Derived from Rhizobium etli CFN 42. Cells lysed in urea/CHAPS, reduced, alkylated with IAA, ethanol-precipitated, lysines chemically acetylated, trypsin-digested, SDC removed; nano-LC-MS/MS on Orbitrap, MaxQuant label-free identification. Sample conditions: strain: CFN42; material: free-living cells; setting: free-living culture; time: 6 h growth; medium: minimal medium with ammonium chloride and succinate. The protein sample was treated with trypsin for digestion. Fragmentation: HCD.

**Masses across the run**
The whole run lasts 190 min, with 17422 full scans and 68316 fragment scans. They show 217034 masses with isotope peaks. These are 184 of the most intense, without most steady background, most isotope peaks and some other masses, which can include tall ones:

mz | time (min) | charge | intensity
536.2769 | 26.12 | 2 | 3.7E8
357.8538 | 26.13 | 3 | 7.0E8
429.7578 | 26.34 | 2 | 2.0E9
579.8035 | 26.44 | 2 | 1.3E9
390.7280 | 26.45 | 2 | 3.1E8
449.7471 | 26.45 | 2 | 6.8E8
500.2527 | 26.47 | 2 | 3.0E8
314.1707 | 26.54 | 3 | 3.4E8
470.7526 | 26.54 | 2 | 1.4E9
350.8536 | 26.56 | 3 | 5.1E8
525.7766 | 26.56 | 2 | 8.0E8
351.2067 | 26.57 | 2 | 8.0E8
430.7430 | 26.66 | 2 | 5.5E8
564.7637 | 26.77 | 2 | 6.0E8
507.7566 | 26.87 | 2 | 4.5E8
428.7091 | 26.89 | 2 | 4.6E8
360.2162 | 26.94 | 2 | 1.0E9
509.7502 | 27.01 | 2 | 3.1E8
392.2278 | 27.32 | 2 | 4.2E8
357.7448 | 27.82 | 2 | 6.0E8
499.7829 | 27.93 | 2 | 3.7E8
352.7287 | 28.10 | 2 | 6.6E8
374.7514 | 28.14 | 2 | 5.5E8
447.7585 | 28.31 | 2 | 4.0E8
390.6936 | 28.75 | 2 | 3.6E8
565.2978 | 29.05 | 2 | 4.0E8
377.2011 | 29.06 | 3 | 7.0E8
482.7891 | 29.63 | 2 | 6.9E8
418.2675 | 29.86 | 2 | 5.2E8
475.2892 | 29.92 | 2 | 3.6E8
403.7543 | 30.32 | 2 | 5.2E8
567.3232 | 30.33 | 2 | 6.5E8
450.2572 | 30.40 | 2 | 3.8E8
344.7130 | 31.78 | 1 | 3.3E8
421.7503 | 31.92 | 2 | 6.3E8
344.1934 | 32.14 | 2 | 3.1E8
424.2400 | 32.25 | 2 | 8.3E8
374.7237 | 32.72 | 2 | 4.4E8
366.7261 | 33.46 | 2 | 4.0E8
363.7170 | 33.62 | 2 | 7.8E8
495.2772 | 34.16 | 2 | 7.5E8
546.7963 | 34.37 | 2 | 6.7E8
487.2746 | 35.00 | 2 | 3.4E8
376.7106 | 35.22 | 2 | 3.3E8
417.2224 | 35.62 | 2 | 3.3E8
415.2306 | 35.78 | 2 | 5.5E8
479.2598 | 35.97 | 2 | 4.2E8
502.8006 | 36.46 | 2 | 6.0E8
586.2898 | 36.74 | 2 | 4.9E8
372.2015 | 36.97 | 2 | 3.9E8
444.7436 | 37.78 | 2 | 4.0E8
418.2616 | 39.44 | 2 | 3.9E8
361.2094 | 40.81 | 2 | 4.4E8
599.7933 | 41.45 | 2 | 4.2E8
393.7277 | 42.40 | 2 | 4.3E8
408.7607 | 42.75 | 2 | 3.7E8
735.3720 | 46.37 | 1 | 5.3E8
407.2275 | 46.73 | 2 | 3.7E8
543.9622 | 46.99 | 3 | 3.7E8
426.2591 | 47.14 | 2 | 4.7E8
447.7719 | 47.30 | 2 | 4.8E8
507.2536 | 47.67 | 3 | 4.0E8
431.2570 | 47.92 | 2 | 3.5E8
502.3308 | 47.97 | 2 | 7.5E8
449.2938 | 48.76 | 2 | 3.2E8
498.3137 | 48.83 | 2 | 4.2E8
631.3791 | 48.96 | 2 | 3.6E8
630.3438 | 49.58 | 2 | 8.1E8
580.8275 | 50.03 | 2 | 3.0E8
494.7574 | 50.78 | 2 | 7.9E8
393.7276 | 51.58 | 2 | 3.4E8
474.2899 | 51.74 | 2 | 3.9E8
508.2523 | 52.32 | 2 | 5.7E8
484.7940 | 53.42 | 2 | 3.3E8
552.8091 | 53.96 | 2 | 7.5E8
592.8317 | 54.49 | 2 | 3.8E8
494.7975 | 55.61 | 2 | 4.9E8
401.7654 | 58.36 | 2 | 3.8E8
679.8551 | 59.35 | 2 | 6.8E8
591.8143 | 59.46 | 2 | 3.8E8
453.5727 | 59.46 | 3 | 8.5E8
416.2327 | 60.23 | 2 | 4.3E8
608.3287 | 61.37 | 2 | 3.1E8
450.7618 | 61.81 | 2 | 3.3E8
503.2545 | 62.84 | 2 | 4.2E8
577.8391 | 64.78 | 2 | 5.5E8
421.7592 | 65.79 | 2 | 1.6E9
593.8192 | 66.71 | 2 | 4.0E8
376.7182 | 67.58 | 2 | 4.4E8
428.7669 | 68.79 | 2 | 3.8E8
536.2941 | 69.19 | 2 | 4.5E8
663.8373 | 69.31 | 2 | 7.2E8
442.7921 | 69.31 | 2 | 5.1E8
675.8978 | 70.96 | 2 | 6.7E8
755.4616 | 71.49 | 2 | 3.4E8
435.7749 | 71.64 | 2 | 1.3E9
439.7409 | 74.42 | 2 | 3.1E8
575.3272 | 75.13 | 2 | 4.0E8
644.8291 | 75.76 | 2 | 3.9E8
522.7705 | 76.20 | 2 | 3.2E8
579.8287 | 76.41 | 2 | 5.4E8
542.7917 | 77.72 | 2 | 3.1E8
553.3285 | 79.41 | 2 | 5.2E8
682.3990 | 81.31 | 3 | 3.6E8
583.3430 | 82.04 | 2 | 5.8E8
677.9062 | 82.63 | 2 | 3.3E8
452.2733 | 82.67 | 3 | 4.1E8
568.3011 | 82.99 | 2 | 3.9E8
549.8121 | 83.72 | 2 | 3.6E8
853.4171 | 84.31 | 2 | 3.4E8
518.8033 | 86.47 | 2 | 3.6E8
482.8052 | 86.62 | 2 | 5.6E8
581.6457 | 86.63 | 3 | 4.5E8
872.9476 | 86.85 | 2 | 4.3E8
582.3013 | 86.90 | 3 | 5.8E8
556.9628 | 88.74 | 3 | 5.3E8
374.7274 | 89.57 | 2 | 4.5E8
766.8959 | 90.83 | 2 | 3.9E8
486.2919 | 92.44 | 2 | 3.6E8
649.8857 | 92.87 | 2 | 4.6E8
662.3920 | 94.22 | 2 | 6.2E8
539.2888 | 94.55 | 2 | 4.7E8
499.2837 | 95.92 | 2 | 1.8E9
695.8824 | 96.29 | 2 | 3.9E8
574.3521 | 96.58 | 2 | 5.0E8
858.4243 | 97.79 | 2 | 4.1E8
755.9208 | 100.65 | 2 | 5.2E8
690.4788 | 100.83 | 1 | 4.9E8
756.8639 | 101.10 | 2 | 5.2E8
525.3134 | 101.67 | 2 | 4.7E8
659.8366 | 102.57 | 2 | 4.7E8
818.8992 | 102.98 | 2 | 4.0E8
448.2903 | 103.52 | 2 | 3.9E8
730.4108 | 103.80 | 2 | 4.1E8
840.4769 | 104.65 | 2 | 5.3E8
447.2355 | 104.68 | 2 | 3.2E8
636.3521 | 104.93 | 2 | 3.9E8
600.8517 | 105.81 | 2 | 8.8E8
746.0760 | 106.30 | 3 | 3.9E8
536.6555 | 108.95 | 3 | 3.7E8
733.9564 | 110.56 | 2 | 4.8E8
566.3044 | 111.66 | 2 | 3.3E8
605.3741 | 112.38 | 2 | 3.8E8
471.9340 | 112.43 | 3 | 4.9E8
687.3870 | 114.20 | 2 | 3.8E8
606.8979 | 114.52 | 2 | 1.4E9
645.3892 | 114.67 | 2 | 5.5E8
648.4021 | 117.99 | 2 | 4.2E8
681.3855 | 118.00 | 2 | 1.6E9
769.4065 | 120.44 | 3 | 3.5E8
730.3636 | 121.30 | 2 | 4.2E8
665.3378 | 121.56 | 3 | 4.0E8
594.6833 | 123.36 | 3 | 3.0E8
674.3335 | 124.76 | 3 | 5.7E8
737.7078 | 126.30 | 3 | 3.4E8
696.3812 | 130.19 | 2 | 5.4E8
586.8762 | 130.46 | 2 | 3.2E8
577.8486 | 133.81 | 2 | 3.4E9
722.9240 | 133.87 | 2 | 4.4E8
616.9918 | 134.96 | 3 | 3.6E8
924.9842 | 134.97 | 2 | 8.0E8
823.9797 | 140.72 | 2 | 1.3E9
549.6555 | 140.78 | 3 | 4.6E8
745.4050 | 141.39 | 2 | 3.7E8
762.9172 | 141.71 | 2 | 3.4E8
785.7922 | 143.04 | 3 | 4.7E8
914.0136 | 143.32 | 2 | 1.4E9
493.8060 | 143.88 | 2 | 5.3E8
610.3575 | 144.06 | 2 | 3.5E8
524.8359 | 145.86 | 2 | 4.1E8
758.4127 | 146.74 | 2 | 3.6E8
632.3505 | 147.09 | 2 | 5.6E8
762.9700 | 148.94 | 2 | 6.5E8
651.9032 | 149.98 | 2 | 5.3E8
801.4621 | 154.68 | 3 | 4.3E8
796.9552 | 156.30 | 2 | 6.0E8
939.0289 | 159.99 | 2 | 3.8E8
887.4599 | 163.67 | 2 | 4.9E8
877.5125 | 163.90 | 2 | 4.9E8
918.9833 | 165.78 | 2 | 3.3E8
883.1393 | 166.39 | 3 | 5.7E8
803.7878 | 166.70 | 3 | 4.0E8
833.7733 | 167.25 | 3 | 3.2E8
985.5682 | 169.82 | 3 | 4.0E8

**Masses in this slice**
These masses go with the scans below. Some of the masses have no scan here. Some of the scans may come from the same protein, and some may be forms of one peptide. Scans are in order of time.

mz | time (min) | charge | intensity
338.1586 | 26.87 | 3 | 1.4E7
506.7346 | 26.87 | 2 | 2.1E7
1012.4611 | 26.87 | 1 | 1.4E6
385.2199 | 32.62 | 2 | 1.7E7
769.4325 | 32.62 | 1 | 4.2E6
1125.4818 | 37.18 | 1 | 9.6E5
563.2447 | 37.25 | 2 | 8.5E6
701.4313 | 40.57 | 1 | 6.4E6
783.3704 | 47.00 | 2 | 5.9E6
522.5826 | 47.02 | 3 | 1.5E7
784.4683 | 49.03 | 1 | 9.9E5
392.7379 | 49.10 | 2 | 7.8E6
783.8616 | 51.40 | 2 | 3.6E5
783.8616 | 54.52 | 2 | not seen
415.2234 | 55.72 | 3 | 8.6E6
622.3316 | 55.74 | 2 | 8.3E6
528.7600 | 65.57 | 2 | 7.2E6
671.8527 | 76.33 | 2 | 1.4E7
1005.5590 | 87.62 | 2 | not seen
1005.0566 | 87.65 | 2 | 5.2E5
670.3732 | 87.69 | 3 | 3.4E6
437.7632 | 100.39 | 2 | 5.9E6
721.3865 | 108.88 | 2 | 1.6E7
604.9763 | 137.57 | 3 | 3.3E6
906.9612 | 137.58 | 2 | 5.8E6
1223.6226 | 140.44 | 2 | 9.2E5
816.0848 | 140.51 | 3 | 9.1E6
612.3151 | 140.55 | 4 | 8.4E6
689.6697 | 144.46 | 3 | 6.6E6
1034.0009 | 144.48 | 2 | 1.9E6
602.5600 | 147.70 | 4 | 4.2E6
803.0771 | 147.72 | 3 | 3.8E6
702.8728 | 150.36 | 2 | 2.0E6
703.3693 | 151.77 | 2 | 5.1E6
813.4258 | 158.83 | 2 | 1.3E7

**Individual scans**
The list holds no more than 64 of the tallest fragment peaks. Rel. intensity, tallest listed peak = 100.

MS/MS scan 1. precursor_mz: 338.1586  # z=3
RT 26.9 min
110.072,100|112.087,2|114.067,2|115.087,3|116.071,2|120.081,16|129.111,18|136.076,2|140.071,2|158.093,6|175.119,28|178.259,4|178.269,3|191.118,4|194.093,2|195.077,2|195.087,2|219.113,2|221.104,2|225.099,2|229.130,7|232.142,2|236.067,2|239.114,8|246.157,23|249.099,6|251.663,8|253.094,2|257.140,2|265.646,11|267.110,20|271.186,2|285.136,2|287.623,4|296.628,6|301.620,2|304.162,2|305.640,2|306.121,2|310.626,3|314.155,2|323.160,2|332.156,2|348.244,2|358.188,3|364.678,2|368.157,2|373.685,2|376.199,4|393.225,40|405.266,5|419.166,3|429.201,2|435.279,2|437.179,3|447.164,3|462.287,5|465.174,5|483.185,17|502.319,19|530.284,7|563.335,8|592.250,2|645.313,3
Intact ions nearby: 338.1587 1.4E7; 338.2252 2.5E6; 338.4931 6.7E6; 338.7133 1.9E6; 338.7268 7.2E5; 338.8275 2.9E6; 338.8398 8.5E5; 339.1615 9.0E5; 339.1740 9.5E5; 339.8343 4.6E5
Peak labels: y1+ +R = 175.119, y2+ +A = 246.157, y3+ +F = 393.225, y4+ +H = 530.284, y4++ = 265.646, y5+ +D = 645.313, y5++ = 323.160, y6++ +T = 373.685, b2+ +HE = 267.110, b3+ +T = 368.157, b4+ +D = 483.185, b5++ +H = 310.626, y1-NH3+ = 158.093, y2-NH3+ = 229.130, y3-NH3+ = 376.199, y5-H2O++ = 314.155, y6-H2O++ = 364.678, y7-H2O++ = 429.201, b2-H2O+ = 249.099, b4-H2O+ = 465.174, b5-H2O++ = 301.620, a2+ = 239.114, precursor-H2O+++ = 332.156, int(FA-CO) = 191.118, int(FA) = 219.113, int(DH-CO) = 225.099, int(DH) = 253.094, int(HF-CO) = 257.140, int(HF) = 285.136, Imm-H = 110.072, Imm-R-NH3 = 112.087, Imm-F = 120.081
Top candidate: HETDHFAR [confident]
Source protein: Aminopeptidase N (pepN, Q2KAN3)

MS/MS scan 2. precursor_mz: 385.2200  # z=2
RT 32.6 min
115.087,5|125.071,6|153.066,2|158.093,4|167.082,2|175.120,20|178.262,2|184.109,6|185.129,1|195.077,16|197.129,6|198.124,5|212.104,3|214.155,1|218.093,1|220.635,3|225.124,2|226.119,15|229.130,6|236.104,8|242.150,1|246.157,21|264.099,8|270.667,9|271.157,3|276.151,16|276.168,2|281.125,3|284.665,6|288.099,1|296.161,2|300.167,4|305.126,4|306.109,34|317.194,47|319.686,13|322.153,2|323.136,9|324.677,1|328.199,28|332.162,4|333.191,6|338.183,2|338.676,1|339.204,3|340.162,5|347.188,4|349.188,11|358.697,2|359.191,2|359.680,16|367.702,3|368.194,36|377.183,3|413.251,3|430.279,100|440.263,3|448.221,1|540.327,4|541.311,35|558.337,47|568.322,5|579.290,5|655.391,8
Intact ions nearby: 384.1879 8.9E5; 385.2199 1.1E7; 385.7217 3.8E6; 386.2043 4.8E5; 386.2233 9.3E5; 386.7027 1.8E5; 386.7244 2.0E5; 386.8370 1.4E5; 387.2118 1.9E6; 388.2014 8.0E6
Peak labels: y1+ +R = 175.120, y2+ +A = 246.157, y3+ +A = 317.194, y4+ +L = 430.279, y5+ +Q = 558.337, y6+ +P = 655.391, y6++ = 328.199, b2+ +NP = 212.104, b3+ +Q = 340.162, y1-NH3+ = 158.093, y2-NH3+ = 229.130, y3-NH3+ = 300.167, y4-NH3+ = 413.251, y5-NH3+ = 541.311, y5-NH3++ = 271.157, y6-NH3++ = 319.686, b2-NH3+ = 195.077, b3-H2O+ = 322.153, b3-NH3+ = 323.136, a2+ = 184.109, int(LA) = 185.129, int(PQ-CO) = 198.124, int(QL-CO) = 214.155, int(PQ) = 226.119, int(QL) = 242.150, int(PQL) = 339.204
Top candidate: NPQLAAR [confident]
Source protein: Aminopeptidase N (pepN, Q2KAN3)

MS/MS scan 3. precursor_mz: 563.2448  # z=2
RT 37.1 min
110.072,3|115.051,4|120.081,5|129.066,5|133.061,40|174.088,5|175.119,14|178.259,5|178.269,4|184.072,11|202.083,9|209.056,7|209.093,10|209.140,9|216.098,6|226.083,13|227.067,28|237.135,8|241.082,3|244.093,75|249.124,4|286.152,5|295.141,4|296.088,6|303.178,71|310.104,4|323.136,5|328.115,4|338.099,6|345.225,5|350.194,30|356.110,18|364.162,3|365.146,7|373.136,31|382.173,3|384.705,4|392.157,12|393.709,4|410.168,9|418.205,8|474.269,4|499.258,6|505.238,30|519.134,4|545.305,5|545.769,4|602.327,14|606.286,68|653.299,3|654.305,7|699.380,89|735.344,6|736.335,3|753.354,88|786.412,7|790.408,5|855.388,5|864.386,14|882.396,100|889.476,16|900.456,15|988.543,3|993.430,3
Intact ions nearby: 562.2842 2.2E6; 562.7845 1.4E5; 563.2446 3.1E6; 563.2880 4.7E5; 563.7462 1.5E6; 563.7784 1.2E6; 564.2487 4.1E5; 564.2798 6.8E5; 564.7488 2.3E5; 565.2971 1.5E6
Peak labels: y1+ +R = 175.119, y2+ +Q = 303.178, y3+ +D = 418.205, y4+ +S = 505.238, y5+ +T = 606.286, y6+ +F = 753.354, y7+ +E = 882.396, b2+ +DQ = 244.093, b3+ +E = 373.136, y2-NH3+ = 286.152, y6-H2O+ = 735.344, y6-NH3+ = 736.335, y7-H2O+ = 864.386, y8-NH3+ = 993.430, b2-H2O+ = 226.083, b2-NH3+ = 227.067, b3-NH3+ = 356.110, a2+ = 216.098, int(FT) = 249.124, Imm-F = 120.081
Top candidate: DQEFTSDQR [confident]
Source protein: Aminopeptidase N (pepN, Q2KAN3)
Probably co-isolated: HVVGATSGELR, charge 2, m/z 563.31; its peaks: b2+ = 237.135, y4+ = 474.269, y8+ = 790.408, y9+ = 889.476, y10+ = 988.543

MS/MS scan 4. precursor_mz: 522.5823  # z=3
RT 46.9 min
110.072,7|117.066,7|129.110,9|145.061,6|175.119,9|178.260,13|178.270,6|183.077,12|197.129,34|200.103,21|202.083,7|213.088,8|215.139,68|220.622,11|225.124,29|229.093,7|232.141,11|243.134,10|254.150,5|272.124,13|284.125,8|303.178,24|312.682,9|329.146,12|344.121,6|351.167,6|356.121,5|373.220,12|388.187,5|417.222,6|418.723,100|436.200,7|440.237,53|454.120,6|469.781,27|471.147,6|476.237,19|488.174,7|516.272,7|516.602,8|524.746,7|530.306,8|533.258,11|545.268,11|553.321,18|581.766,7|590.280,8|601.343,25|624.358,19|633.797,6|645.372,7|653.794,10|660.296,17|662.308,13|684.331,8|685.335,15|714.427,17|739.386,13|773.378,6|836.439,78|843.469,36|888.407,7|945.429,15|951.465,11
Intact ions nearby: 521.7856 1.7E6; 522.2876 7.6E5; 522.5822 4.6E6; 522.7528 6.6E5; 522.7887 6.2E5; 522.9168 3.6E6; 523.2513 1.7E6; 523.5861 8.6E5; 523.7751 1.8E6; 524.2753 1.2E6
Peak labels: y1+ +R = 175.119, y2+ +G = 232.141, y3+ +A = 303.178, y4+ +H = 440.237, y4++ = 220.622, y5+ +I = 553.321, y6+ +A = 624.358, y6++ = 312.682, y7+ +D = 739.386, y8+ +P = 836.439, y8++ = 418.723, y9+ +D = 951.465, y9++ = 476.237, y10++ +N = 533.258, y11++ +N = 590.280, y12++ +S = 633.797, y13++ +G = 662.308, b2+ +EL = 243.134, y10-NH3++ = 524.746, y11-NH3++ = 581.766, y13-NH3++ = 653.794, b2-H2O+ = 225.124, a2+ = 215.139, int(GS-CO) = 117.066, int(GS) = 145.061, int(SN) = 202.083, int(DP) = 213.088, int(NN) = 229.093, int(PDA) = 284.125, int(NND) = 344.121, Imm-H = 110.072
Top candidate: ELGSNNDPDAIHAGR [confident]
Source protein: Aminopeptidase N (pepN, Q2KAN3)

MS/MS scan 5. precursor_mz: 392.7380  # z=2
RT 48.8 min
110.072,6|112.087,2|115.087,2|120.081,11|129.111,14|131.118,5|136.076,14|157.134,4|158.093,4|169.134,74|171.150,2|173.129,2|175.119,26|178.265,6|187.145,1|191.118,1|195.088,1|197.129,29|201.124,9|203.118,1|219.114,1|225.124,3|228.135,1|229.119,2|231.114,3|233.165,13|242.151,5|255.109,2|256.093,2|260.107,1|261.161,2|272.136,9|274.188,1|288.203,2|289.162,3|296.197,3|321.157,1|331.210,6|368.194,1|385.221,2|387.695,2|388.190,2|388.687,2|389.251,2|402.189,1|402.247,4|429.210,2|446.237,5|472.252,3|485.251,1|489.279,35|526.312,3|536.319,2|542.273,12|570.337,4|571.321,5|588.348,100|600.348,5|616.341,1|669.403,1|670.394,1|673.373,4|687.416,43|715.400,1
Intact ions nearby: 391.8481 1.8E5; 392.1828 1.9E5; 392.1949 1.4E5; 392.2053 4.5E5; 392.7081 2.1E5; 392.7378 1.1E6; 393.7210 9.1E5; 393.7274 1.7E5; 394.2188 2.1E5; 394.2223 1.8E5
Peak labels: y1+ +R = 175.119, y2+ +N = 289.162, y3+ +I = 402.247, y4+ +S = 489.279, y5+ +V = 588.348, y6+ +V = 687.416, b2+ +PV = 197.129, b3+ +V = 296.197, y1-NH3+ = 158.093, y2-NH3+ = 272.136, y3-NH3+ = 385.221, y4-NH3+ = 472.252, y5-H2O+ = 570.337, y5-NH3+ = 571.321, y6-H2O+ = 669.403, y6-NH3+ = 670.394, a2+ = 169.134, int(SI-CO) = 173.129, int(SI) = 201.124, int(IN) = 228.135, Imm-R-NH3 = 112.087
Top candidate: PVVSINR [confident]
Source protein: Aminopeptidase N (pepN, Q2KAN3)

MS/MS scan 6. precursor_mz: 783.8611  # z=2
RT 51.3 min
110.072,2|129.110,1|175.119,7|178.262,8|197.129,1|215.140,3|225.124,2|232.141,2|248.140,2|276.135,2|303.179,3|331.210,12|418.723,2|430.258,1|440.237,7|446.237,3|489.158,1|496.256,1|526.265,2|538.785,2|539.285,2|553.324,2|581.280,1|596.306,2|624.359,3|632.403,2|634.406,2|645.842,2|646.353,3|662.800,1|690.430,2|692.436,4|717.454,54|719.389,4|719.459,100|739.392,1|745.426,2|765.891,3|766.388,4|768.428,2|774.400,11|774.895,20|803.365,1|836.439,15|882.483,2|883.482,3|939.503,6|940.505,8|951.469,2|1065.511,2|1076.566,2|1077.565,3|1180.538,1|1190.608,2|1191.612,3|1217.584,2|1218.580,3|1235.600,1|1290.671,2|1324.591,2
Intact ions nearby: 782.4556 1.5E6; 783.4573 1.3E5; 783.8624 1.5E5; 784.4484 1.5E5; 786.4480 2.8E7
Compared with scan 4, the neutral mass is about 0.98 Da heavier. Recurring here: that scan's y3+, y4+, y5+, y6+, y7+, y8+, y8++ and y9+. Moved by the same mass, divided by the ion's charge: scan 4's y13++ to 662.800.
Peak labels: y1+ +R = 175.119, y2+ +G = 232.141, y3+ +A = 303.179, y4+ +H = 440.237, y5+ +I = 553.324, y6+ +A = 624.359, y7+ +D = 739.392, y8+ +P = 836.439, y8++ = 418.723, y9+ +D = 951.469, y10+ +N = 1065.511, y11+ +N(deam) = 1180.538, y13+ +GS = 1324.591, y13++ = 662.800, b2-H2O+ = 225.124, a2+ = 215.140, Imm-H = 110.072
Top candidate: ELGSN(deam)NDPDAIHAGR [probable]
Source protein: Aminopeptidase N (pepN, Q2KAN3)

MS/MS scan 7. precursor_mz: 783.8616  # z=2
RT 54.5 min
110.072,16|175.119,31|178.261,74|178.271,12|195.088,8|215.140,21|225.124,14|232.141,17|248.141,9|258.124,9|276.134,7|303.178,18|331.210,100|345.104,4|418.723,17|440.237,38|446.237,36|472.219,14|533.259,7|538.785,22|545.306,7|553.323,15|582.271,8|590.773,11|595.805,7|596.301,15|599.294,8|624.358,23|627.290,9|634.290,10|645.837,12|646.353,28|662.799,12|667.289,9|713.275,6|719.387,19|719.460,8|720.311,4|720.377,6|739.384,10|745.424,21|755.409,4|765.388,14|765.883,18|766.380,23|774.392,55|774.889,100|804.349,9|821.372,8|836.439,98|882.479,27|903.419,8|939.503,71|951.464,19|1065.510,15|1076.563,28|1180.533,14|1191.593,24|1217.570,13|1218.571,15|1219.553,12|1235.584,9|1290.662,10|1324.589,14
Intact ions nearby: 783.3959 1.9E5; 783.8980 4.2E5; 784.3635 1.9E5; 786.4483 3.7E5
Same precursor as scan 6, but 3 min later. Shared peaks include that scan's y7+, y8+, y8++, y9+, y10+, y11+, y13+ and y13++.
Peak labels: y1+ +R = 175.119, y2+ +G = 232.141, y3+ +A = 303.178, y4+ +H = 440.237, y5+ +I = 553.323, y6+ +A = 624.358, y7+ +D = 739.384, y8+ +P = 836.439, y8++ = 418.723, y9+ +D = 951.464, y10+ +N = 1065.510, y10++ = 533.259, y11+ +N(deam) = 1180.533, y11++ = 590.773, y12++ +S = 634.290, y13+ +G = 1324.589, y13++ = 662.799, b2-H2O+ = 225.124, b7-H2O+ = 713.275, a2+ = 215.140, int(N(deam)ND) = 345.104, Imm-H = 110.072
Top candidate: ELGSN(deam)NDPDAIHAGR [confident]
Source protein: Aminopeptidase N (pepN, Q2KAN3)

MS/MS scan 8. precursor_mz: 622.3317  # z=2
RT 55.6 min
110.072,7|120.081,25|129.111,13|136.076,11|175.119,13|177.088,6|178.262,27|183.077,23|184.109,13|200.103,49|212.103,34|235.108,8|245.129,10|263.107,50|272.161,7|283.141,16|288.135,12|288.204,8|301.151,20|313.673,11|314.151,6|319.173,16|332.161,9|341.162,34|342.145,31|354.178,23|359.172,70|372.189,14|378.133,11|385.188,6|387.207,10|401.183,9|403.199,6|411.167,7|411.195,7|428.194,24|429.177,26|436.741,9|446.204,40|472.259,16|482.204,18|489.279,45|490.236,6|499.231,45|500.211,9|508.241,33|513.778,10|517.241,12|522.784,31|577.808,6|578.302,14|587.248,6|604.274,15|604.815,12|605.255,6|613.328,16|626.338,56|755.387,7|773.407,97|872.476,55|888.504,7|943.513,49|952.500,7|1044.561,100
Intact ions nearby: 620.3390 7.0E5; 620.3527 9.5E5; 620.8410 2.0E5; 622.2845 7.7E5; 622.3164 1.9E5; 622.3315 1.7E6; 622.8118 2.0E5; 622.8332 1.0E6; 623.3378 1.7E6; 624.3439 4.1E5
Peak labels: y1+ +R = 175.119, y3+ +GS = 319.173, y5+ +GI = 489.279, y6+ +H = 626.338, y6++ = 313.673, y7+ +F = 773.407, y7++ = 387.207, y8+ +V = 872.476, y8++ = 436.741, y9+ +A = 943.513, y9++ = 472.259, y10+ +T = 1044.561, y10++ = 522.784, b2+ +AQ = 200.103, b3+ +T = 301.151, b4+ +A = 372.189, b7+ +VFH = 755.387, y10-H2O++ = 513.778, y11-H2O++ = 577.808, y11-NH3++ = 578.302, b2-NH3+ = 183.077, b3-H2O+ = 283.141, b4-H2O+ = 354.178, precursor-H2O++ = 613.328, int(TAV) = 272.161, Imm-H = 110.072, Imm-F = 120.081
Top candidate: AQTAVFHGIGSR [confident]
Source protein: Aminopeptidase N (pepN, Q2KAN3)

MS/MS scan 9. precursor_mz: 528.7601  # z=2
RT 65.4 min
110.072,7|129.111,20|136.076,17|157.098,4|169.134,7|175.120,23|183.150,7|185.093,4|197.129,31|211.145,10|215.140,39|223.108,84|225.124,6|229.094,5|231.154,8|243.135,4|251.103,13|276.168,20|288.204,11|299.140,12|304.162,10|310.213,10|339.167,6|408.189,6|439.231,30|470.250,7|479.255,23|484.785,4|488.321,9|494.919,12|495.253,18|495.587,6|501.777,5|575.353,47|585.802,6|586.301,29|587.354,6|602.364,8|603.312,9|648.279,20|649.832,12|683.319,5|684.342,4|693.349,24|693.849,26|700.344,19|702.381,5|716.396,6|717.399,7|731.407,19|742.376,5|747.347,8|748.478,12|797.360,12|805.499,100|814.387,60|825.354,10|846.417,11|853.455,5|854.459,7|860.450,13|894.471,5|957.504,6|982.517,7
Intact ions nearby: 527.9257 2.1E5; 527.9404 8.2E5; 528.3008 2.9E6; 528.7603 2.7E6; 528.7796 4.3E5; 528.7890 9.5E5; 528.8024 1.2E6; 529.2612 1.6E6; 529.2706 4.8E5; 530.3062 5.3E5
Peak labels: y1+ +R = 175.120, y2+ +T = 276.168, y3+ +Y = 439.231, y4+ +F = 586.301, y5+ +N = 700.344, y6+ +N = 814.387, b2+ +EI = 243.135, y5-NH3+ = 683.319, y6-NH3+ = 797.360, b2-H2O+ = 225.124, b3-H2O+ = 339.167, a2+ = 215.140, Imm-Y = 136.076
Top candidate: EINNFYTR [confident]
Source protein: Aminopeptidase N (pepN, Q2KAN3)

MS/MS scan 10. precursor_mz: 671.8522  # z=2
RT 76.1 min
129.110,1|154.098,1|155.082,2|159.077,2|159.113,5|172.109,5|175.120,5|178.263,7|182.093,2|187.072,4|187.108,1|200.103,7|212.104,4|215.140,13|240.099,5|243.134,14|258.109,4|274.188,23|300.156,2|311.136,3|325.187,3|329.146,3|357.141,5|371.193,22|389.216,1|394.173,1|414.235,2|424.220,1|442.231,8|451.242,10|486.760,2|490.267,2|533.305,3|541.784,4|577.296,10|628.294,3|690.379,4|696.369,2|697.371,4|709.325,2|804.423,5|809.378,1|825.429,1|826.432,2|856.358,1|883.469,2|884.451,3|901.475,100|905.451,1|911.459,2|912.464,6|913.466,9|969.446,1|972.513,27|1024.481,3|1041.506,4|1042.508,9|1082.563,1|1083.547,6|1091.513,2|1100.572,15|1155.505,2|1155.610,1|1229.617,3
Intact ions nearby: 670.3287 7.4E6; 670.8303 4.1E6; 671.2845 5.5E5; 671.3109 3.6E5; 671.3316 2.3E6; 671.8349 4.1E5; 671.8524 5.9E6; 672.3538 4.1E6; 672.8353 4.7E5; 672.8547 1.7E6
Peak labels: y1+ +R = 175.120, y2+ +V = 274.188, y3+ +D = 389.216, y4+ +T = 490.267, y5+ +S = 577.296, y6+ +L = 690.379, y7+ +N = 804.423, y8+ +P = 901.475, y8++ = 451.242, y9+ +A = 972.513, y9++ = 486.760, y10+ +Q = 1100.572, y11+ +E = 1229.617, b2+ +IE = 243.134, b3+ +Q = 371.193, b4+ +A = 442.231, y8-H2O+ = 883.469, y8-NH3+ = 884.451, y10-H2O+ = 1082.563, y10-NH3+ = 1083.547, y10-H2O++ = 541.784, b4-H2O+ = 424.220, a2+ = 215.140, a4+ = 414.235, int(QA-CO) = 172.109, int(QA) = 200.103, int(PN) = 212.104, int(EQ-H2O) = 240.099, int(EQ) = 258.109, int(EQA-H2O) = 311.136, int(PNL) = 325.187, int(EQA) = 329.146, int(PNLSTD) = 628.294
Top candidate: IEQAPNLSTDVR [confident]
Source protein: Aminopeptidase N (pepN, Q2KAN3)

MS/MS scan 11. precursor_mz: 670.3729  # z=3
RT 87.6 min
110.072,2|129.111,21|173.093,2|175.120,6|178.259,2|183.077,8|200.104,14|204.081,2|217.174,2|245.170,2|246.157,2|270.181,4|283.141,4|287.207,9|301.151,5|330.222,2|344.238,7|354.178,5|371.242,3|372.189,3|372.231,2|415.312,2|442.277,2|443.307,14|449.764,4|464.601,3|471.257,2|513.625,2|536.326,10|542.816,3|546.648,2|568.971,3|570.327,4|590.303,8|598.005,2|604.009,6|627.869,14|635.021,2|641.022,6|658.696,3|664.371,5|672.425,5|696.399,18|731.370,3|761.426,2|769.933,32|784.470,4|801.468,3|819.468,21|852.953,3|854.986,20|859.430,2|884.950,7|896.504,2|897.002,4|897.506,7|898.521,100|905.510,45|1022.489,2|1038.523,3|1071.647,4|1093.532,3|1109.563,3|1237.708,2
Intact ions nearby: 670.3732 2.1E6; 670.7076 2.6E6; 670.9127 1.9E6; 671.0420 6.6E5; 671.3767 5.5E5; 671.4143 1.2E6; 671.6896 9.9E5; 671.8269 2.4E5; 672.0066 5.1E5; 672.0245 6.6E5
Relative to scan 8, the neutral mass is about 765.45 Da heavier. The peaks in common include scan 8's b2+, b3+, b4+ and y1+. Moved by the same mass, divided by the ion's charge: that scan's y6++ to 696.399 (y13++ here), y7++ to 769.933 (y14++ here), y8++ to 819.468 (y15++ here), y9++ to 854.986 (y16++ here), y10++ to 905.510 (y17++ here).
Peak labels: y1+ +R = 175.120, y7+ = 784.470, y10++ +GSR = 542.816, y12++ +GI = 627.869, y13++ +H = 696.399, y14++ +F = 769.933, y15++ +V = 819.468, y16++ +A = 854.986, y16+++ = 570.327, y17++ +T = 905.510, y17+++ = 604.009, b2+ +AQ = 200.104, b3+ +T = 301.151, b4+ +A = 372.189, b5+ +V = 471.257, y12-NH3+ = 1237.708, y14-NH3++ = 761.426, y17-H2O++ = 896.504, y17-NH3++ = 897.002, b2-NH3+ = 183.077, b3-H2O+ = 283.141, b4-H2O+ = 354.178, precursor-H2O+++ = 664.371, int(TA) = 173.093, Imm-H = 110.072, y17-NH3++ isotope = 897.506
Top candidate: AQTAVFHGIGSRPVVSINR [confident]
Source protein: Aminopeptidase N (pepN, Q2KAN3)

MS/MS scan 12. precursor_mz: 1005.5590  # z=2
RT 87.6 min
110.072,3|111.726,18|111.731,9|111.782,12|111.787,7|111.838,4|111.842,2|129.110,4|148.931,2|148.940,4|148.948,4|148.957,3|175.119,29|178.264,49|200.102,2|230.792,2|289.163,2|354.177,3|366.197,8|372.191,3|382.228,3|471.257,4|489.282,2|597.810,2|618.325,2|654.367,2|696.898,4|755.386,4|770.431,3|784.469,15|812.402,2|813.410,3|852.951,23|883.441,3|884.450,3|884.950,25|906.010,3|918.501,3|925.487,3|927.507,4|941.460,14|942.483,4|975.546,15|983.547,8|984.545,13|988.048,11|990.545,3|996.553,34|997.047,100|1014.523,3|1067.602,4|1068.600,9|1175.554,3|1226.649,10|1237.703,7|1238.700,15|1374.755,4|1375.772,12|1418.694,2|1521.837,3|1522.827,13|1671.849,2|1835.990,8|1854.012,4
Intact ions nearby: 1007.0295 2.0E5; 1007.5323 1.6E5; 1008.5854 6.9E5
Peak labels: y1+ +R = 175.119, y2+ +N = 289.163, y4+ +SI = 489.282, y7+ +PVV = 784.469, b2+ +AQ = 200.102, b4+ +TA = 372.191, b5+ +V = 471.257, b6+ +F = 618.325, b7+ +H = 755.386, b8+ +G = 812.402, b9+ +I = 925.487, y10-NH3+ = 1067.602, y12-NH3+ = 1237.703, y13-NH3+ = 1374.755, y14-NH3+ = 1521.837, b4-H2O+ = 354.177, precursor-NH3++ = 996.553, Imm-H = 110.072, b8+ isotope = 813.410, precursor-NH3++ isotope = 997.047, y10-NH3+ isotope = 1068.600, y12-NH3+ isotope = 1238.700
Top candidate: AQTAVFHGIGSRPVVSINR via the M+1 peak [confident]
Source protein: Aminopeptidase N (pepN, Q2KAN3)

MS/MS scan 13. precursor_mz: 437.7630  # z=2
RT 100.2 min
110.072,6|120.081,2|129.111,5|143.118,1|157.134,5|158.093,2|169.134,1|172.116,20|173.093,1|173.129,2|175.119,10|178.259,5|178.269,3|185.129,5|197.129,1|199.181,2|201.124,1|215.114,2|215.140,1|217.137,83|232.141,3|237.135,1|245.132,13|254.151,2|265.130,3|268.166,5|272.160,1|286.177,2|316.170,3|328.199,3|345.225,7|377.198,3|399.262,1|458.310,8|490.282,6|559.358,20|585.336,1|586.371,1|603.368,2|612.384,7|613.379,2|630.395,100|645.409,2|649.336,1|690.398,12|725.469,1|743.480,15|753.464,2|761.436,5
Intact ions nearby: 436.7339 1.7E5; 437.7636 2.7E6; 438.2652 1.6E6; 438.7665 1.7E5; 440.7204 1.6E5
Peak labels: y1+ +R = 175.119, y2+ +G = 232.141, y3+ +L = 345.225, y4+ +L = 458.310, y5+ +T = 559.358, y6+ +A = 630.395, y7+ +I = 743.480, b2+ +MI = 245.132, b3+ +A = 316.170, y1-NH3+ = 158.093, y2-NH3+ = 215.114, y3-NH3+ = 328.199, y6-H2O+ = 612.384, y7-H2O+ = 725.469, a2+ = 217.137, int(IA-CO) = 157.134, int(AT) = 173.093, int(IA) = 185.129, int(TL-H2O) = 197.129, int(TL) = 215.140, int(IAT-H2O) = 268.166, int(IAT) = 286.177, int(IATL) = 399.262
Top candidate: MIATLLGR [confident]
Source protein: Aminopeptidase N (pepN, Q2KAN3)

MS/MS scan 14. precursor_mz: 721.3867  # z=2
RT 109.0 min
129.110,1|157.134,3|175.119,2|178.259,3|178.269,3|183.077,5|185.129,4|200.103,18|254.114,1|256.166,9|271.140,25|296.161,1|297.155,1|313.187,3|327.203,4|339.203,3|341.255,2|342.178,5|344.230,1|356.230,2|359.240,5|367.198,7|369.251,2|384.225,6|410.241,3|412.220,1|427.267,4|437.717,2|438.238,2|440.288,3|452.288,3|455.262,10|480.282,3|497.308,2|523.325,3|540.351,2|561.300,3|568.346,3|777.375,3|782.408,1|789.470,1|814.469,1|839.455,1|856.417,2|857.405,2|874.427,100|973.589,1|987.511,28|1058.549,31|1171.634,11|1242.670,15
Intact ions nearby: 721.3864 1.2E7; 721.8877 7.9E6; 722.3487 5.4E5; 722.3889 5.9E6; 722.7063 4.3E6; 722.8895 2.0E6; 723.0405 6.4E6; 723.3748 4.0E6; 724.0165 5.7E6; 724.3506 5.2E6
Peak labels: y1+ +R = 175.119, y3+ +IA = 359.240, y5+ +SD = 561.300, y7+ +SE = 777.375, y8+ +P = 874.427, y8++ = 437.717, y9+ +L = 987.511, y10+ +A = 1058.549, y11+ +L = 1171.634, y12+ +A = 1242.670, b2+ +AQ = 200.103, b3+ +A = 271.140, b4+ +L = 384.225, b5+ +A = 455.262, b6+ +L = 568.346, y8-H2O+ = 856.417, y8-NH3+ = 857.405, b2-NH3+ = 183.077, b3-NH3+ = 254.114, b4-NH3+ = 367.198, b5-NH3+ = 438.238, a4+ = 356.230, a5+ = 427.267, a6+ = 540.351, int(AL-CO) = 157.134, int(AL) = 185.129, int(ALA) = 256.166, int(QAL) = 313.187, int(ALAL) = 369.251
Top candidate: AQALALPSESDIAR [confident]
Source protein: Aminopeptidase N (pepN, Q2KAN3)

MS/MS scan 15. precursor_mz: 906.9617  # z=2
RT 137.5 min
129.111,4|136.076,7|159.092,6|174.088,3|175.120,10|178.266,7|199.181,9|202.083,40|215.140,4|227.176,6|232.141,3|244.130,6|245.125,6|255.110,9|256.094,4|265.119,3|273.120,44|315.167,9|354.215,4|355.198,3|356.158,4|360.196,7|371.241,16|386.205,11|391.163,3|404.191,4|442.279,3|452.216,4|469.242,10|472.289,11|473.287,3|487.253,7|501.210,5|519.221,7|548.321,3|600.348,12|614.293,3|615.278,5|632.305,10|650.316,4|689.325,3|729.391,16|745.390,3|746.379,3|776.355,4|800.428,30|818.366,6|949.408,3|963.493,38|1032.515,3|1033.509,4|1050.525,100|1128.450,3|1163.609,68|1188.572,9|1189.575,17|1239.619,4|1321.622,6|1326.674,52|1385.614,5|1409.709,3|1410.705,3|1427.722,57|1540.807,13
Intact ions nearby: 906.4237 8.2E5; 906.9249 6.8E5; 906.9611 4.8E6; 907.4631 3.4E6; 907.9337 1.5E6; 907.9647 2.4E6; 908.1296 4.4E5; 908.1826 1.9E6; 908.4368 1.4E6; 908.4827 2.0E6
Peak labels: y1+ +R = 175.120, y3+ +PV = 371.241, y4+ +T = 472.289, y5+ +Q = 600.348, y6+ +E = 729.391, y7+ +A = 800.428, y8+ +Y = 963.493, y9+ +S = 1050.525, y10+ +L = 1163.609, y11+ +Y = 1326.674, y12+ +T = 1427.722, y13+ +L = 1540.807, b2+ +NS = 202.083, b3+ +A = 273.120, b4+ +L = 386.205, b5+ +T = 487.253, b6+ +Y = 650.316, y3-NH3+ = 354.215, y9-H2O+ = 1032.515, y12-H2O+ = 1409.709, y12-NH3+ = 1410.705, b3-H2O+ = 255.110, b3-NH3+ = 256.094, b5-H2O+ = 469.242, b6-H2O+ = 632.305, b7-H2O+ = 745.390, b7-NH3+ = 746.379, a2+ = 174.088, a3+ = 245.125, int(LT) = 215.140, int(TY) = 265.119, Imm-Y = 136.076, y9-H2O+ isotope = 1033.509
Top candidate: NSALTYLSYAEQTPVR [confident]
Source protein: Aminopeptidase N (pepN, Q2KAN3)

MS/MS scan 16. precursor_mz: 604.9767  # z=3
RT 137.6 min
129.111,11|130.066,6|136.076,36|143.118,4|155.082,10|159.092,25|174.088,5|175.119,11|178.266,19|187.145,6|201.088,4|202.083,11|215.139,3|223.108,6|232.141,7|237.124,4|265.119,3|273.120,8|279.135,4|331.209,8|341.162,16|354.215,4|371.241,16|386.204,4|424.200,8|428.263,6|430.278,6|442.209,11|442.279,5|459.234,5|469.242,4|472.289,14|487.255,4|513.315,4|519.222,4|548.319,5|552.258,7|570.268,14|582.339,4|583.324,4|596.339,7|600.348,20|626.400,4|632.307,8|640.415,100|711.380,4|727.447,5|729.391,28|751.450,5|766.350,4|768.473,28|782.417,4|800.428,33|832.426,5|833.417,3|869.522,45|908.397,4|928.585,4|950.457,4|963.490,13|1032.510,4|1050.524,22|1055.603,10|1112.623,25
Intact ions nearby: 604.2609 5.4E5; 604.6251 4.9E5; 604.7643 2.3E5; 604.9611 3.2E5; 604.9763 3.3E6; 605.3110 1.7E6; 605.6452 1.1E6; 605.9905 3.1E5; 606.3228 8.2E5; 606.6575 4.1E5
Same neutral mass as scan 15, in a different charge state and at about the same time. Recurring here: that scan's y1+, y3+, y4+, y5+, y6+, y7+, y8+ and y9+.
Peak labels: y1+ +R = 175.119, y3+ +PV = 371.241, y4+ +T = 472.289, y5+ +Q = 600.348, y6+ +E = 729.391, y7+ +A = 800.428, y8+ +Y = 963.490, y9+ +S = 1050.524, b2+ +NS = 202.083, b3+ +A = 273.120, b4+ +L = 386.204, b5+ +T = 487.255, y3-NH3+ = 354.215, y5-H2O+ = 582.339, y5-NH3+ = 583.324, y6-H2O+ = 711.380, y7-H2O+ = 782.417, y9-H2O+ = 1032.510, b5-H2O+ = 469.242, b6-H2O+ = 632.307, b8-H2O+ = 832.426, a2+ = 174.088, Imm-Y = 136.076
Top candidate: NSALTYLSYAEQTPVR [confident]
Source protein: Aminopeptidase N (pepN, Q2KAN3)

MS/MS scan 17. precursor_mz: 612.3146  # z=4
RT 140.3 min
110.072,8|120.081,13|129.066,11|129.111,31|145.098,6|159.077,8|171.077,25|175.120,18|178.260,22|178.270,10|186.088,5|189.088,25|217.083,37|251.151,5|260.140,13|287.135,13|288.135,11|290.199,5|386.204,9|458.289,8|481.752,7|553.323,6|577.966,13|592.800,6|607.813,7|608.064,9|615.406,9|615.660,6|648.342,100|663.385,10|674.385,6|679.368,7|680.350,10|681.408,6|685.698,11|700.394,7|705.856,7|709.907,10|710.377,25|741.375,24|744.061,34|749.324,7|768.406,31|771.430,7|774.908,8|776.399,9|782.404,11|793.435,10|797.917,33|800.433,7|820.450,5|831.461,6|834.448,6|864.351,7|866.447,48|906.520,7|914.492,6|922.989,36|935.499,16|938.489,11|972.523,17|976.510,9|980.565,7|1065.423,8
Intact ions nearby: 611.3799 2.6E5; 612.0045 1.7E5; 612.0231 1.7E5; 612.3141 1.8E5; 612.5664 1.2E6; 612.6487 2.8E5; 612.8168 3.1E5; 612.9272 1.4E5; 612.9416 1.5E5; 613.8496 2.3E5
Peak labels: y1+ +R = 175.120, y5+ = 663.385, y8+ +PTD = 976.510, y10++ +YR = 648.342, y11++ +D = 705.856, y12++ +A = 741.375, y13++ +L = 797.917, y14++ +H = 866.447, y14+++ = 577.966, y15++ +I = 922.989, y15+++ = 615.660, y16++ +V = 972.523, y18+++ +GQ = 710.377, y19+++ +T = 744.061, y20+++ +D = 782.404, b2+ +TD = 217.083, y2-NH3+ = 287.135, a2+ = 189.088, precursor-H2O++++ = 607.813, precursor-NH3++++ = 608.064, int(TG) = 159.077, int(GQ) = 186.088, int(IH) = 251.151, int(TGQV) = 386.204, Imm-H = 110.072, Imm-F = 120.081
Top candidate: TDTGQVIHLADYRPTDFVLER [confident]
Source protein: Aminopeptidase N (pepN, Q2KAN3)

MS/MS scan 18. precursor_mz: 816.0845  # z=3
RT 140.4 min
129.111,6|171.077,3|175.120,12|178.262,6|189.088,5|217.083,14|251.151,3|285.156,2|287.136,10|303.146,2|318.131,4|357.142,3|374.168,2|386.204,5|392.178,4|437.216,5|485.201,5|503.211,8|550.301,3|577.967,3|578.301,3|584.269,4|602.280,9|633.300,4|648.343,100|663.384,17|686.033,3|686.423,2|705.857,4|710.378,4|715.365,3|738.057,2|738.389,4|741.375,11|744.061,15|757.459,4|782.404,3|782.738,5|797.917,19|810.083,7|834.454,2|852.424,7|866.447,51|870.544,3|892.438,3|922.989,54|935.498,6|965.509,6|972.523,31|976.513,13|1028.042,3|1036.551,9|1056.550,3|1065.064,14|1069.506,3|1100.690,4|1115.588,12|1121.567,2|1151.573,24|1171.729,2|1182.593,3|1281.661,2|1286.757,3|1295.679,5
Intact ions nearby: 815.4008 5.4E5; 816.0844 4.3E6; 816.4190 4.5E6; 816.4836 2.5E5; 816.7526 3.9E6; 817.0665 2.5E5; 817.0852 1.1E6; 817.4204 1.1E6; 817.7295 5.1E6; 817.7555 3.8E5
Same neutral mass as scan 17, in a different charge state and at about the same time. Recurring here: that scan's y12++, y13++, y14++, y15++, y16++, y18+++, y19+++ and y20+++.
Peak labels: y1+ +R = 175.120, y5+ = 663.384, y8+ +PTD = 976.513, y10+ +YR = 1295.679, y10++ = 648.343, y11++ +D = 705.857, y12++ +A = 741.375, y13++ +L = 797.917, y14++ +H = 866.447, y15++ +I = 922.989, y16++ +V = 972.523, y18++ +GQ = 1065.064, y18+++ = 710.378, y19++ +T = 1115.588, y19+++ = 744.061, y20+++ +D = 782.404, b2+ +TD = 217.083, b3+ +T = 318.131, b5+ +GQ = 503.211, b6+ +V = 602.280, b7+ +I = 715.365, b8+ +H = 852.424, b9+ +L = 965.509, b10+ +A = 1036.551, b11+ +D = 1151.573, b16++ = 892.438, y2-NH3+ = 287.136, y17-NH3++ = 1028.042, y18-NH3++ = 1056.550, b4-H2O+ = 357.142, b5-H2O+ = 485.201, b6-H2O+ = 584.269, a2+ = 189.088, precursor-H2O+++ = 810.083, int(IH) = 251.151, int(GQV) = 285.156, int(TGQV) = 386.204, int(HLAD) = 437.216, y20+++ isotope = 782.738
Top candidate: TDTGQVIHLADYRPTDFVLER [confident]
Source protein: Aminopeptidase N (pepN, Q2KAN3)

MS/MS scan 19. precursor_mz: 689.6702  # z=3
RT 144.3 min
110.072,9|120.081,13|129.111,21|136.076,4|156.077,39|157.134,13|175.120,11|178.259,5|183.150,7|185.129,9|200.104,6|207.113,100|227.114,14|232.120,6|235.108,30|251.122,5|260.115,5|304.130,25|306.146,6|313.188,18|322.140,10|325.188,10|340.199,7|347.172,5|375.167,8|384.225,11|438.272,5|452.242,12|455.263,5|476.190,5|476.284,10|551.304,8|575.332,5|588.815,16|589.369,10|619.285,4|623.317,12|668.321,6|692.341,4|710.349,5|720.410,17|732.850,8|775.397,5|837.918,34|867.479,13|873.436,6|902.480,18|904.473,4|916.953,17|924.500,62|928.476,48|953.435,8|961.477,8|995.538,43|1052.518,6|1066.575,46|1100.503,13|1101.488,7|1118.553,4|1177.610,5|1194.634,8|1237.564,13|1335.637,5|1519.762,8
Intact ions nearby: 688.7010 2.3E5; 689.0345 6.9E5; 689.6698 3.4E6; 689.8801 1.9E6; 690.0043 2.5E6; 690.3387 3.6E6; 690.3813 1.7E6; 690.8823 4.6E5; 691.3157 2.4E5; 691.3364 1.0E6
Peak labels: y1+ +H = 156.077, y2+ +A = 227.114, y3+ +L = 340.199, y6+ +PAD = 623.317, y7+ +S = 710.349, y9+ +DQ = 953.435, y10+ +F = 1100.503, y11+ +H = 1237.564, y11++ = 619.285, y13++ +NL = 732.850, y15++ +PI = 837.918, y16++ +A = 873.436, y17++ +S = 916.953, b2+ +SF = 235.108, b3+ +S = 322.140, y7-H2O+ = 692.341, b3-H2O+ = 304.130, b4-H2O+ = 375.167, a2+ = 207.113, int(LA-CO) = 157.134, int(LA) = 185.129, int(FSA) = 306.146, int(PIN) = 325.188, int(PINL) = 438.272, int(PINLH) = 575.332, Imm-H = 110.072, Imm-F = 120.081
Top candidate: SFSAPINLHFDQSPADLAH [confident]
Source protein: Aminopeptidase N (pepN, Q2KAN3)

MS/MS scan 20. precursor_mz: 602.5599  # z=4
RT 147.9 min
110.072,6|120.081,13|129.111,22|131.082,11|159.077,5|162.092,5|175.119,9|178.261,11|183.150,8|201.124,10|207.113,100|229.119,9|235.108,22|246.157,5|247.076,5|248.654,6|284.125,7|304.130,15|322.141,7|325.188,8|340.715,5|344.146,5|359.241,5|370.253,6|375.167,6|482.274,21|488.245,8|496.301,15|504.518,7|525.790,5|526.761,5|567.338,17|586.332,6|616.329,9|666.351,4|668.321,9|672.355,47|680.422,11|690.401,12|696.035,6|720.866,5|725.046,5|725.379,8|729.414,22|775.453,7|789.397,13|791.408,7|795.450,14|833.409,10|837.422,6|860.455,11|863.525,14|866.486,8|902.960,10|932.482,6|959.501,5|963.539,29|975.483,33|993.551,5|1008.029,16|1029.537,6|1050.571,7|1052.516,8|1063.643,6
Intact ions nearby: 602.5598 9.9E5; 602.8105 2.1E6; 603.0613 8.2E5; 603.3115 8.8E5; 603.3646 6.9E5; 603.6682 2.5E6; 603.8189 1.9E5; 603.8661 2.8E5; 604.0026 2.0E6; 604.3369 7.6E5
Relative to scan 19, this peptide measures about 340.22 Da heavier. Shared peaks include that scan's b2+ and b3+. Shifted by that mass: scan 19's y1+ to 496.301 (y4+ here), y2+ to 567.338 (y5+ here), y3+ to 680.422 (y6+ here), y6+ to 963.539 (y9+ here), y7+ to 1050.571 (y10+ here).
Peak labels: y1+ +R = 175.119, y2+ +A = 246.157, y3+ +L = 359.241, y4+ +H = 496.301, y4++ = 248.654, y5+ +A = 567.338, y6+ +L = 680.422, y6++ = 340.715, y7+ +D = 795.450, y8+ +A = 866.486, y9+ +P = 963.539, y9++ = 482.274, y10+ +S = 1050.571, y10++ = 525.790, y13++ +FDQ = 720.866, y14++ +H = 789.397, y16++ +NL = 902.960, y17++ +I = 959.501, y18++ +P = 1008.029, y18+++ = 672.355, y19+++ +A = 696.035, y20+++ +S = 725.046, b2+ +SF = 235.108, b3+ +S = 322.141, y15-NH3++ = 837.422, b3-H2O+ = 304.130, b4-H2O+ = 375.167, a2+ = 207.113, int(SA-CO) = 131.082, int(SA) = 159.077, int(DL-CO) = 201.124, int(DL) = 229.119, int(PAD) = 284.125, int(PIN) = 325.188, Imm-H = 110.072, Imm-F = 120.081, y20+++ isotope = 725.379
Top candidate: SFSAPINLHFDQSPADLAHLAR [confident]
Source protein: Aminopeptidase N (pepN, Q2KAN3)

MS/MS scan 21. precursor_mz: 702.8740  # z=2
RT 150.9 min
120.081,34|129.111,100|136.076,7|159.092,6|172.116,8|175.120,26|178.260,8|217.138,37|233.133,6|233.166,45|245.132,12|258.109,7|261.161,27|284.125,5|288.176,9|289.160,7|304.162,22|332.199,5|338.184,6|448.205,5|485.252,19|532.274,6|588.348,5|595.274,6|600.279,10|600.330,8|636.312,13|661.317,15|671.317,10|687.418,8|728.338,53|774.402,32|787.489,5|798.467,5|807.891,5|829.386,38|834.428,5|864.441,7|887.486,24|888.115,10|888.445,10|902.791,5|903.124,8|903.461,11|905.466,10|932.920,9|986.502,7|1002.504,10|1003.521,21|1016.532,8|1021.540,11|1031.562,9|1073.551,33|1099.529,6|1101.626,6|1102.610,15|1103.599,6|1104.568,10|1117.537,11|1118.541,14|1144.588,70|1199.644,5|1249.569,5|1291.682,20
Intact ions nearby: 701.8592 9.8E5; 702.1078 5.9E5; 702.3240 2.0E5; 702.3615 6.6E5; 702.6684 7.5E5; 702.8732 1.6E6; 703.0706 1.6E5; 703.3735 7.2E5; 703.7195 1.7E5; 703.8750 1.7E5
Peak labels: y1+ +R = 175.120, y2+ +E = 304.162, y4+ +ID = 532.274, y5+ +E = 661.317, y6+ +L = 774.402, y7+ +I = 887.486, y8+ +E = 1016.532, y9+ +G = 1073.551, y10+ +A = 1144.588, b2+ +FL = 261.161, b3+ +A = 332.199, a2+ = 233.166, int(AGE) = 258.109, Imm-F = 120.081
Top candidate: FLAGEILEIDER [confident]
Source protein: Aminopeptidase N (pepN, Q2KAN3)

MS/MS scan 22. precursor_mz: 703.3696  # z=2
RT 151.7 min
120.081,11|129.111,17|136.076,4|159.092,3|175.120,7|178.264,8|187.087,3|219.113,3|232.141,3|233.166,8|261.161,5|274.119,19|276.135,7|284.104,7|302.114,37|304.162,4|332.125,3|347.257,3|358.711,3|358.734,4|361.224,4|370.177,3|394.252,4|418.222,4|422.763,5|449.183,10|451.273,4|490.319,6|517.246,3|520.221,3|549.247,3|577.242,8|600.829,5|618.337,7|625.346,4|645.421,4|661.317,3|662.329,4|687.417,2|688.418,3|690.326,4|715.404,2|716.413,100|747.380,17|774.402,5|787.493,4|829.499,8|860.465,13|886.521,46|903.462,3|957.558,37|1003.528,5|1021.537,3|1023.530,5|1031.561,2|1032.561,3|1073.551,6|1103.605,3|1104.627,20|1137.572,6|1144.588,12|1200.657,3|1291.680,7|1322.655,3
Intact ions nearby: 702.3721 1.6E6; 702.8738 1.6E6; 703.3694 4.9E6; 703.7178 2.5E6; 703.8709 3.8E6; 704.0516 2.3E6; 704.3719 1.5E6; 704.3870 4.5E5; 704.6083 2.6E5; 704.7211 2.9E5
Peak labels: y1+ +R = 175.120, y2+ +E = 304.162, y5+ +EID = 661.317, y6+ +L = 774.402, y9+ +GEI = 1073.551, y10+ +A = 1144.588, b2+ +FL = 261.161, a2+ = 233.166, Imm-F = 120.081
Top candidate: FLAGEILEIDER via the M+1 peak [possible]
Source protein: Aminopeptidase N (pepN, Q2KAN3), if the peptide is right

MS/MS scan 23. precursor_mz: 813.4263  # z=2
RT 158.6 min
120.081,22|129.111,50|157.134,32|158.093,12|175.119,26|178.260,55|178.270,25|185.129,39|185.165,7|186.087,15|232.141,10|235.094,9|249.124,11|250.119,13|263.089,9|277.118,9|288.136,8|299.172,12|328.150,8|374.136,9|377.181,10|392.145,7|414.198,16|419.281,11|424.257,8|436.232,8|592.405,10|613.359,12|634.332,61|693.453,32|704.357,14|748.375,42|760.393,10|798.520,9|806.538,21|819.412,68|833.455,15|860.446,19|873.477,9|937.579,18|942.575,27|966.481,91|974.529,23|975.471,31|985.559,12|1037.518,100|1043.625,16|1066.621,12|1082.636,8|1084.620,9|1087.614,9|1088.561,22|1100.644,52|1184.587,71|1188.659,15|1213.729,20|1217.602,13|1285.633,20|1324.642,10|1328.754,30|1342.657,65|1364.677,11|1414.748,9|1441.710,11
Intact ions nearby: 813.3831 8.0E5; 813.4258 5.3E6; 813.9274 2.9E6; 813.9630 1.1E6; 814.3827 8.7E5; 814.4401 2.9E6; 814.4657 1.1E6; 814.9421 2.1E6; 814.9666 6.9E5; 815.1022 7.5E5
Peak labels: y1+ +R = 175.119, y2+ +G = 232.141, y4+ +GF = 436.232, y6+ +PT = 634.332, y7+ +N = 748.375, y8+ +A = 819.412, y9+ +F = 966.481, y10+ +A = 1037.518, y11+ +F = 1184.587, y12+ +T = 1285.633, y13+ +G = 1342.657, b2+ +AL = 185.129, y1-NH3+ = 158.093, y13-H2O+ = 1324.642, b5-H2O+ = 424.257, a2+ = 157.134, int(AN) = 186.087, int(TF) = 249.124, int(GTFA) = 377.181, Imm-F = 120.081
Top candidate: ALVGTFAFANPTGFGR [confident]
Source protein: Aminopeptidase N (pepN, Q2KAN3)

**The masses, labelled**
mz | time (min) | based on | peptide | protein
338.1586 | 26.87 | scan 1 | HETDHFAR | pepN
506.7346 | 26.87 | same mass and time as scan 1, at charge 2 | HETDHFAR | pepN
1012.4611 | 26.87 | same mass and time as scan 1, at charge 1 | HETDHFAR | pepN
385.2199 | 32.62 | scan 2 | NPQLAAR | pepN
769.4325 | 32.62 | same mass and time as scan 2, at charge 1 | NPQLAAR | pepN
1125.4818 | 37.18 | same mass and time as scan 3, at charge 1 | DQEFTSDQR | pepN
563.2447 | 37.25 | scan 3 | DQEFTSDQR | pepN
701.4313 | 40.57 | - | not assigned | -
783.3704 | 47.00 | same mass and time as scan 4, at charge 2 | ELGSNNDPDAIHAGR | pepN
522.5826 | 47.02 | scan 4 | ELGSNNDPDAIHAGR | pepN
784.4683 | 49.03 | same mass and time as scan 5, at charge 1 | PVVSINR | pepN
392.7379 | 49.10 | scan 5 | PVVSINR | pepN
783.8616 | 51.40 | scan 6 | ELGSN(deam)NDPDAIHAGR | pepN
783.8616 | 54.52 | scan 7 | ELGSN(deam)NDPDAIHAGR | pepN
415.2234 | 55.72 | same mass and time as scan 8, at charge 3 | AQTAVFHGIGSR | pepN
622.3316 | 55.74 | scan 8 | AQTAVFHGIGSR | pepN
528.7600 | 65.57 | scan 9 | EINNFYTR | pepN
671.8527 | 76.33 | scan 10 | IEQAPNLSTDVR | pepN
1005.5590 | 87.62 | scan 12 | AQTAVFHGIGSRPVVSINR via the M+1 peak | pepN
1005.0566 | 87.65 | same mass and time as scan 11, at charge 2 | AQTAVFHGIGSRPVVSINR | pepN
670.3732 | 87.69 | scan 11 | AQTAVFHGIGSRPVVSINR | pepN
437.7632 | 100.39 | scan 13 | MIATLLGR | pepN
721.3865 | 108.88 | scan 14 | AQALALPSESDIAR | pepN
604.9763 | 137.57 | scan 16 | NSALTYLSYAEQTPVR | pepN
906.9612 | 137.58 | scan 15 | NSALTYLSYAEQTPVR | pepN
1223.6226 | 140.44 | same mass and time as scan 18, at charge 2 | TDTGQVIHLADYRPTDFVLER | pepN
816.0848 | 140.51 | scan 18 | TDTGQVIHLADYRPTDFVLER | pepN
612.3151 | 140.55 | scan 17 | TDTGQVIHLADYRPTDFVLER | pepN
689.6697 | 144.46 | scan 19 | SFSAPINLHFDQSPADLAH | pepN
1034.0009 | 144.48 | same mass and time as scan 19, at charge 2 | SFSAPINLHFDQSPADLAH | pepN
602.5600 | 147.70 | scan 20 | SFSAPINLHFDQSPADLAHLAR | pepN
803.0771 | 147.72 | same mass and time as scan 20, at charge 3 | SFSAPINLHFDQSPADLAHLAR | pepN
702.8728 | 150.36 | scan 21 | FLAGEILEIDER | pepN
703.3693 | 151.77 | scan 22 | FLAGEILEIDER via the M+1 peak (uncertain) | pepN, if the peptide is right
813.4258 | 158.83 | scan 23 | ALVGTFAFANPTGFGR | pepN

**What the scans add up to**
- Scans 1, 2, 3, 4, 5, 6, 7, 8, 9, 10, 11, 12, 13, 14, 15, 16, 17, 18, 19, 20, 21 and 23: 17 peptides of Aminopeptidase N (pepN, Q2KAN3). These scans cover residues 3-23, 334-342, 378-385, 397-404, 525-573, 623-651, 693-708, 795-810, 818-836 and 862-873 of its 882 residues. Scan 22 may belong here too.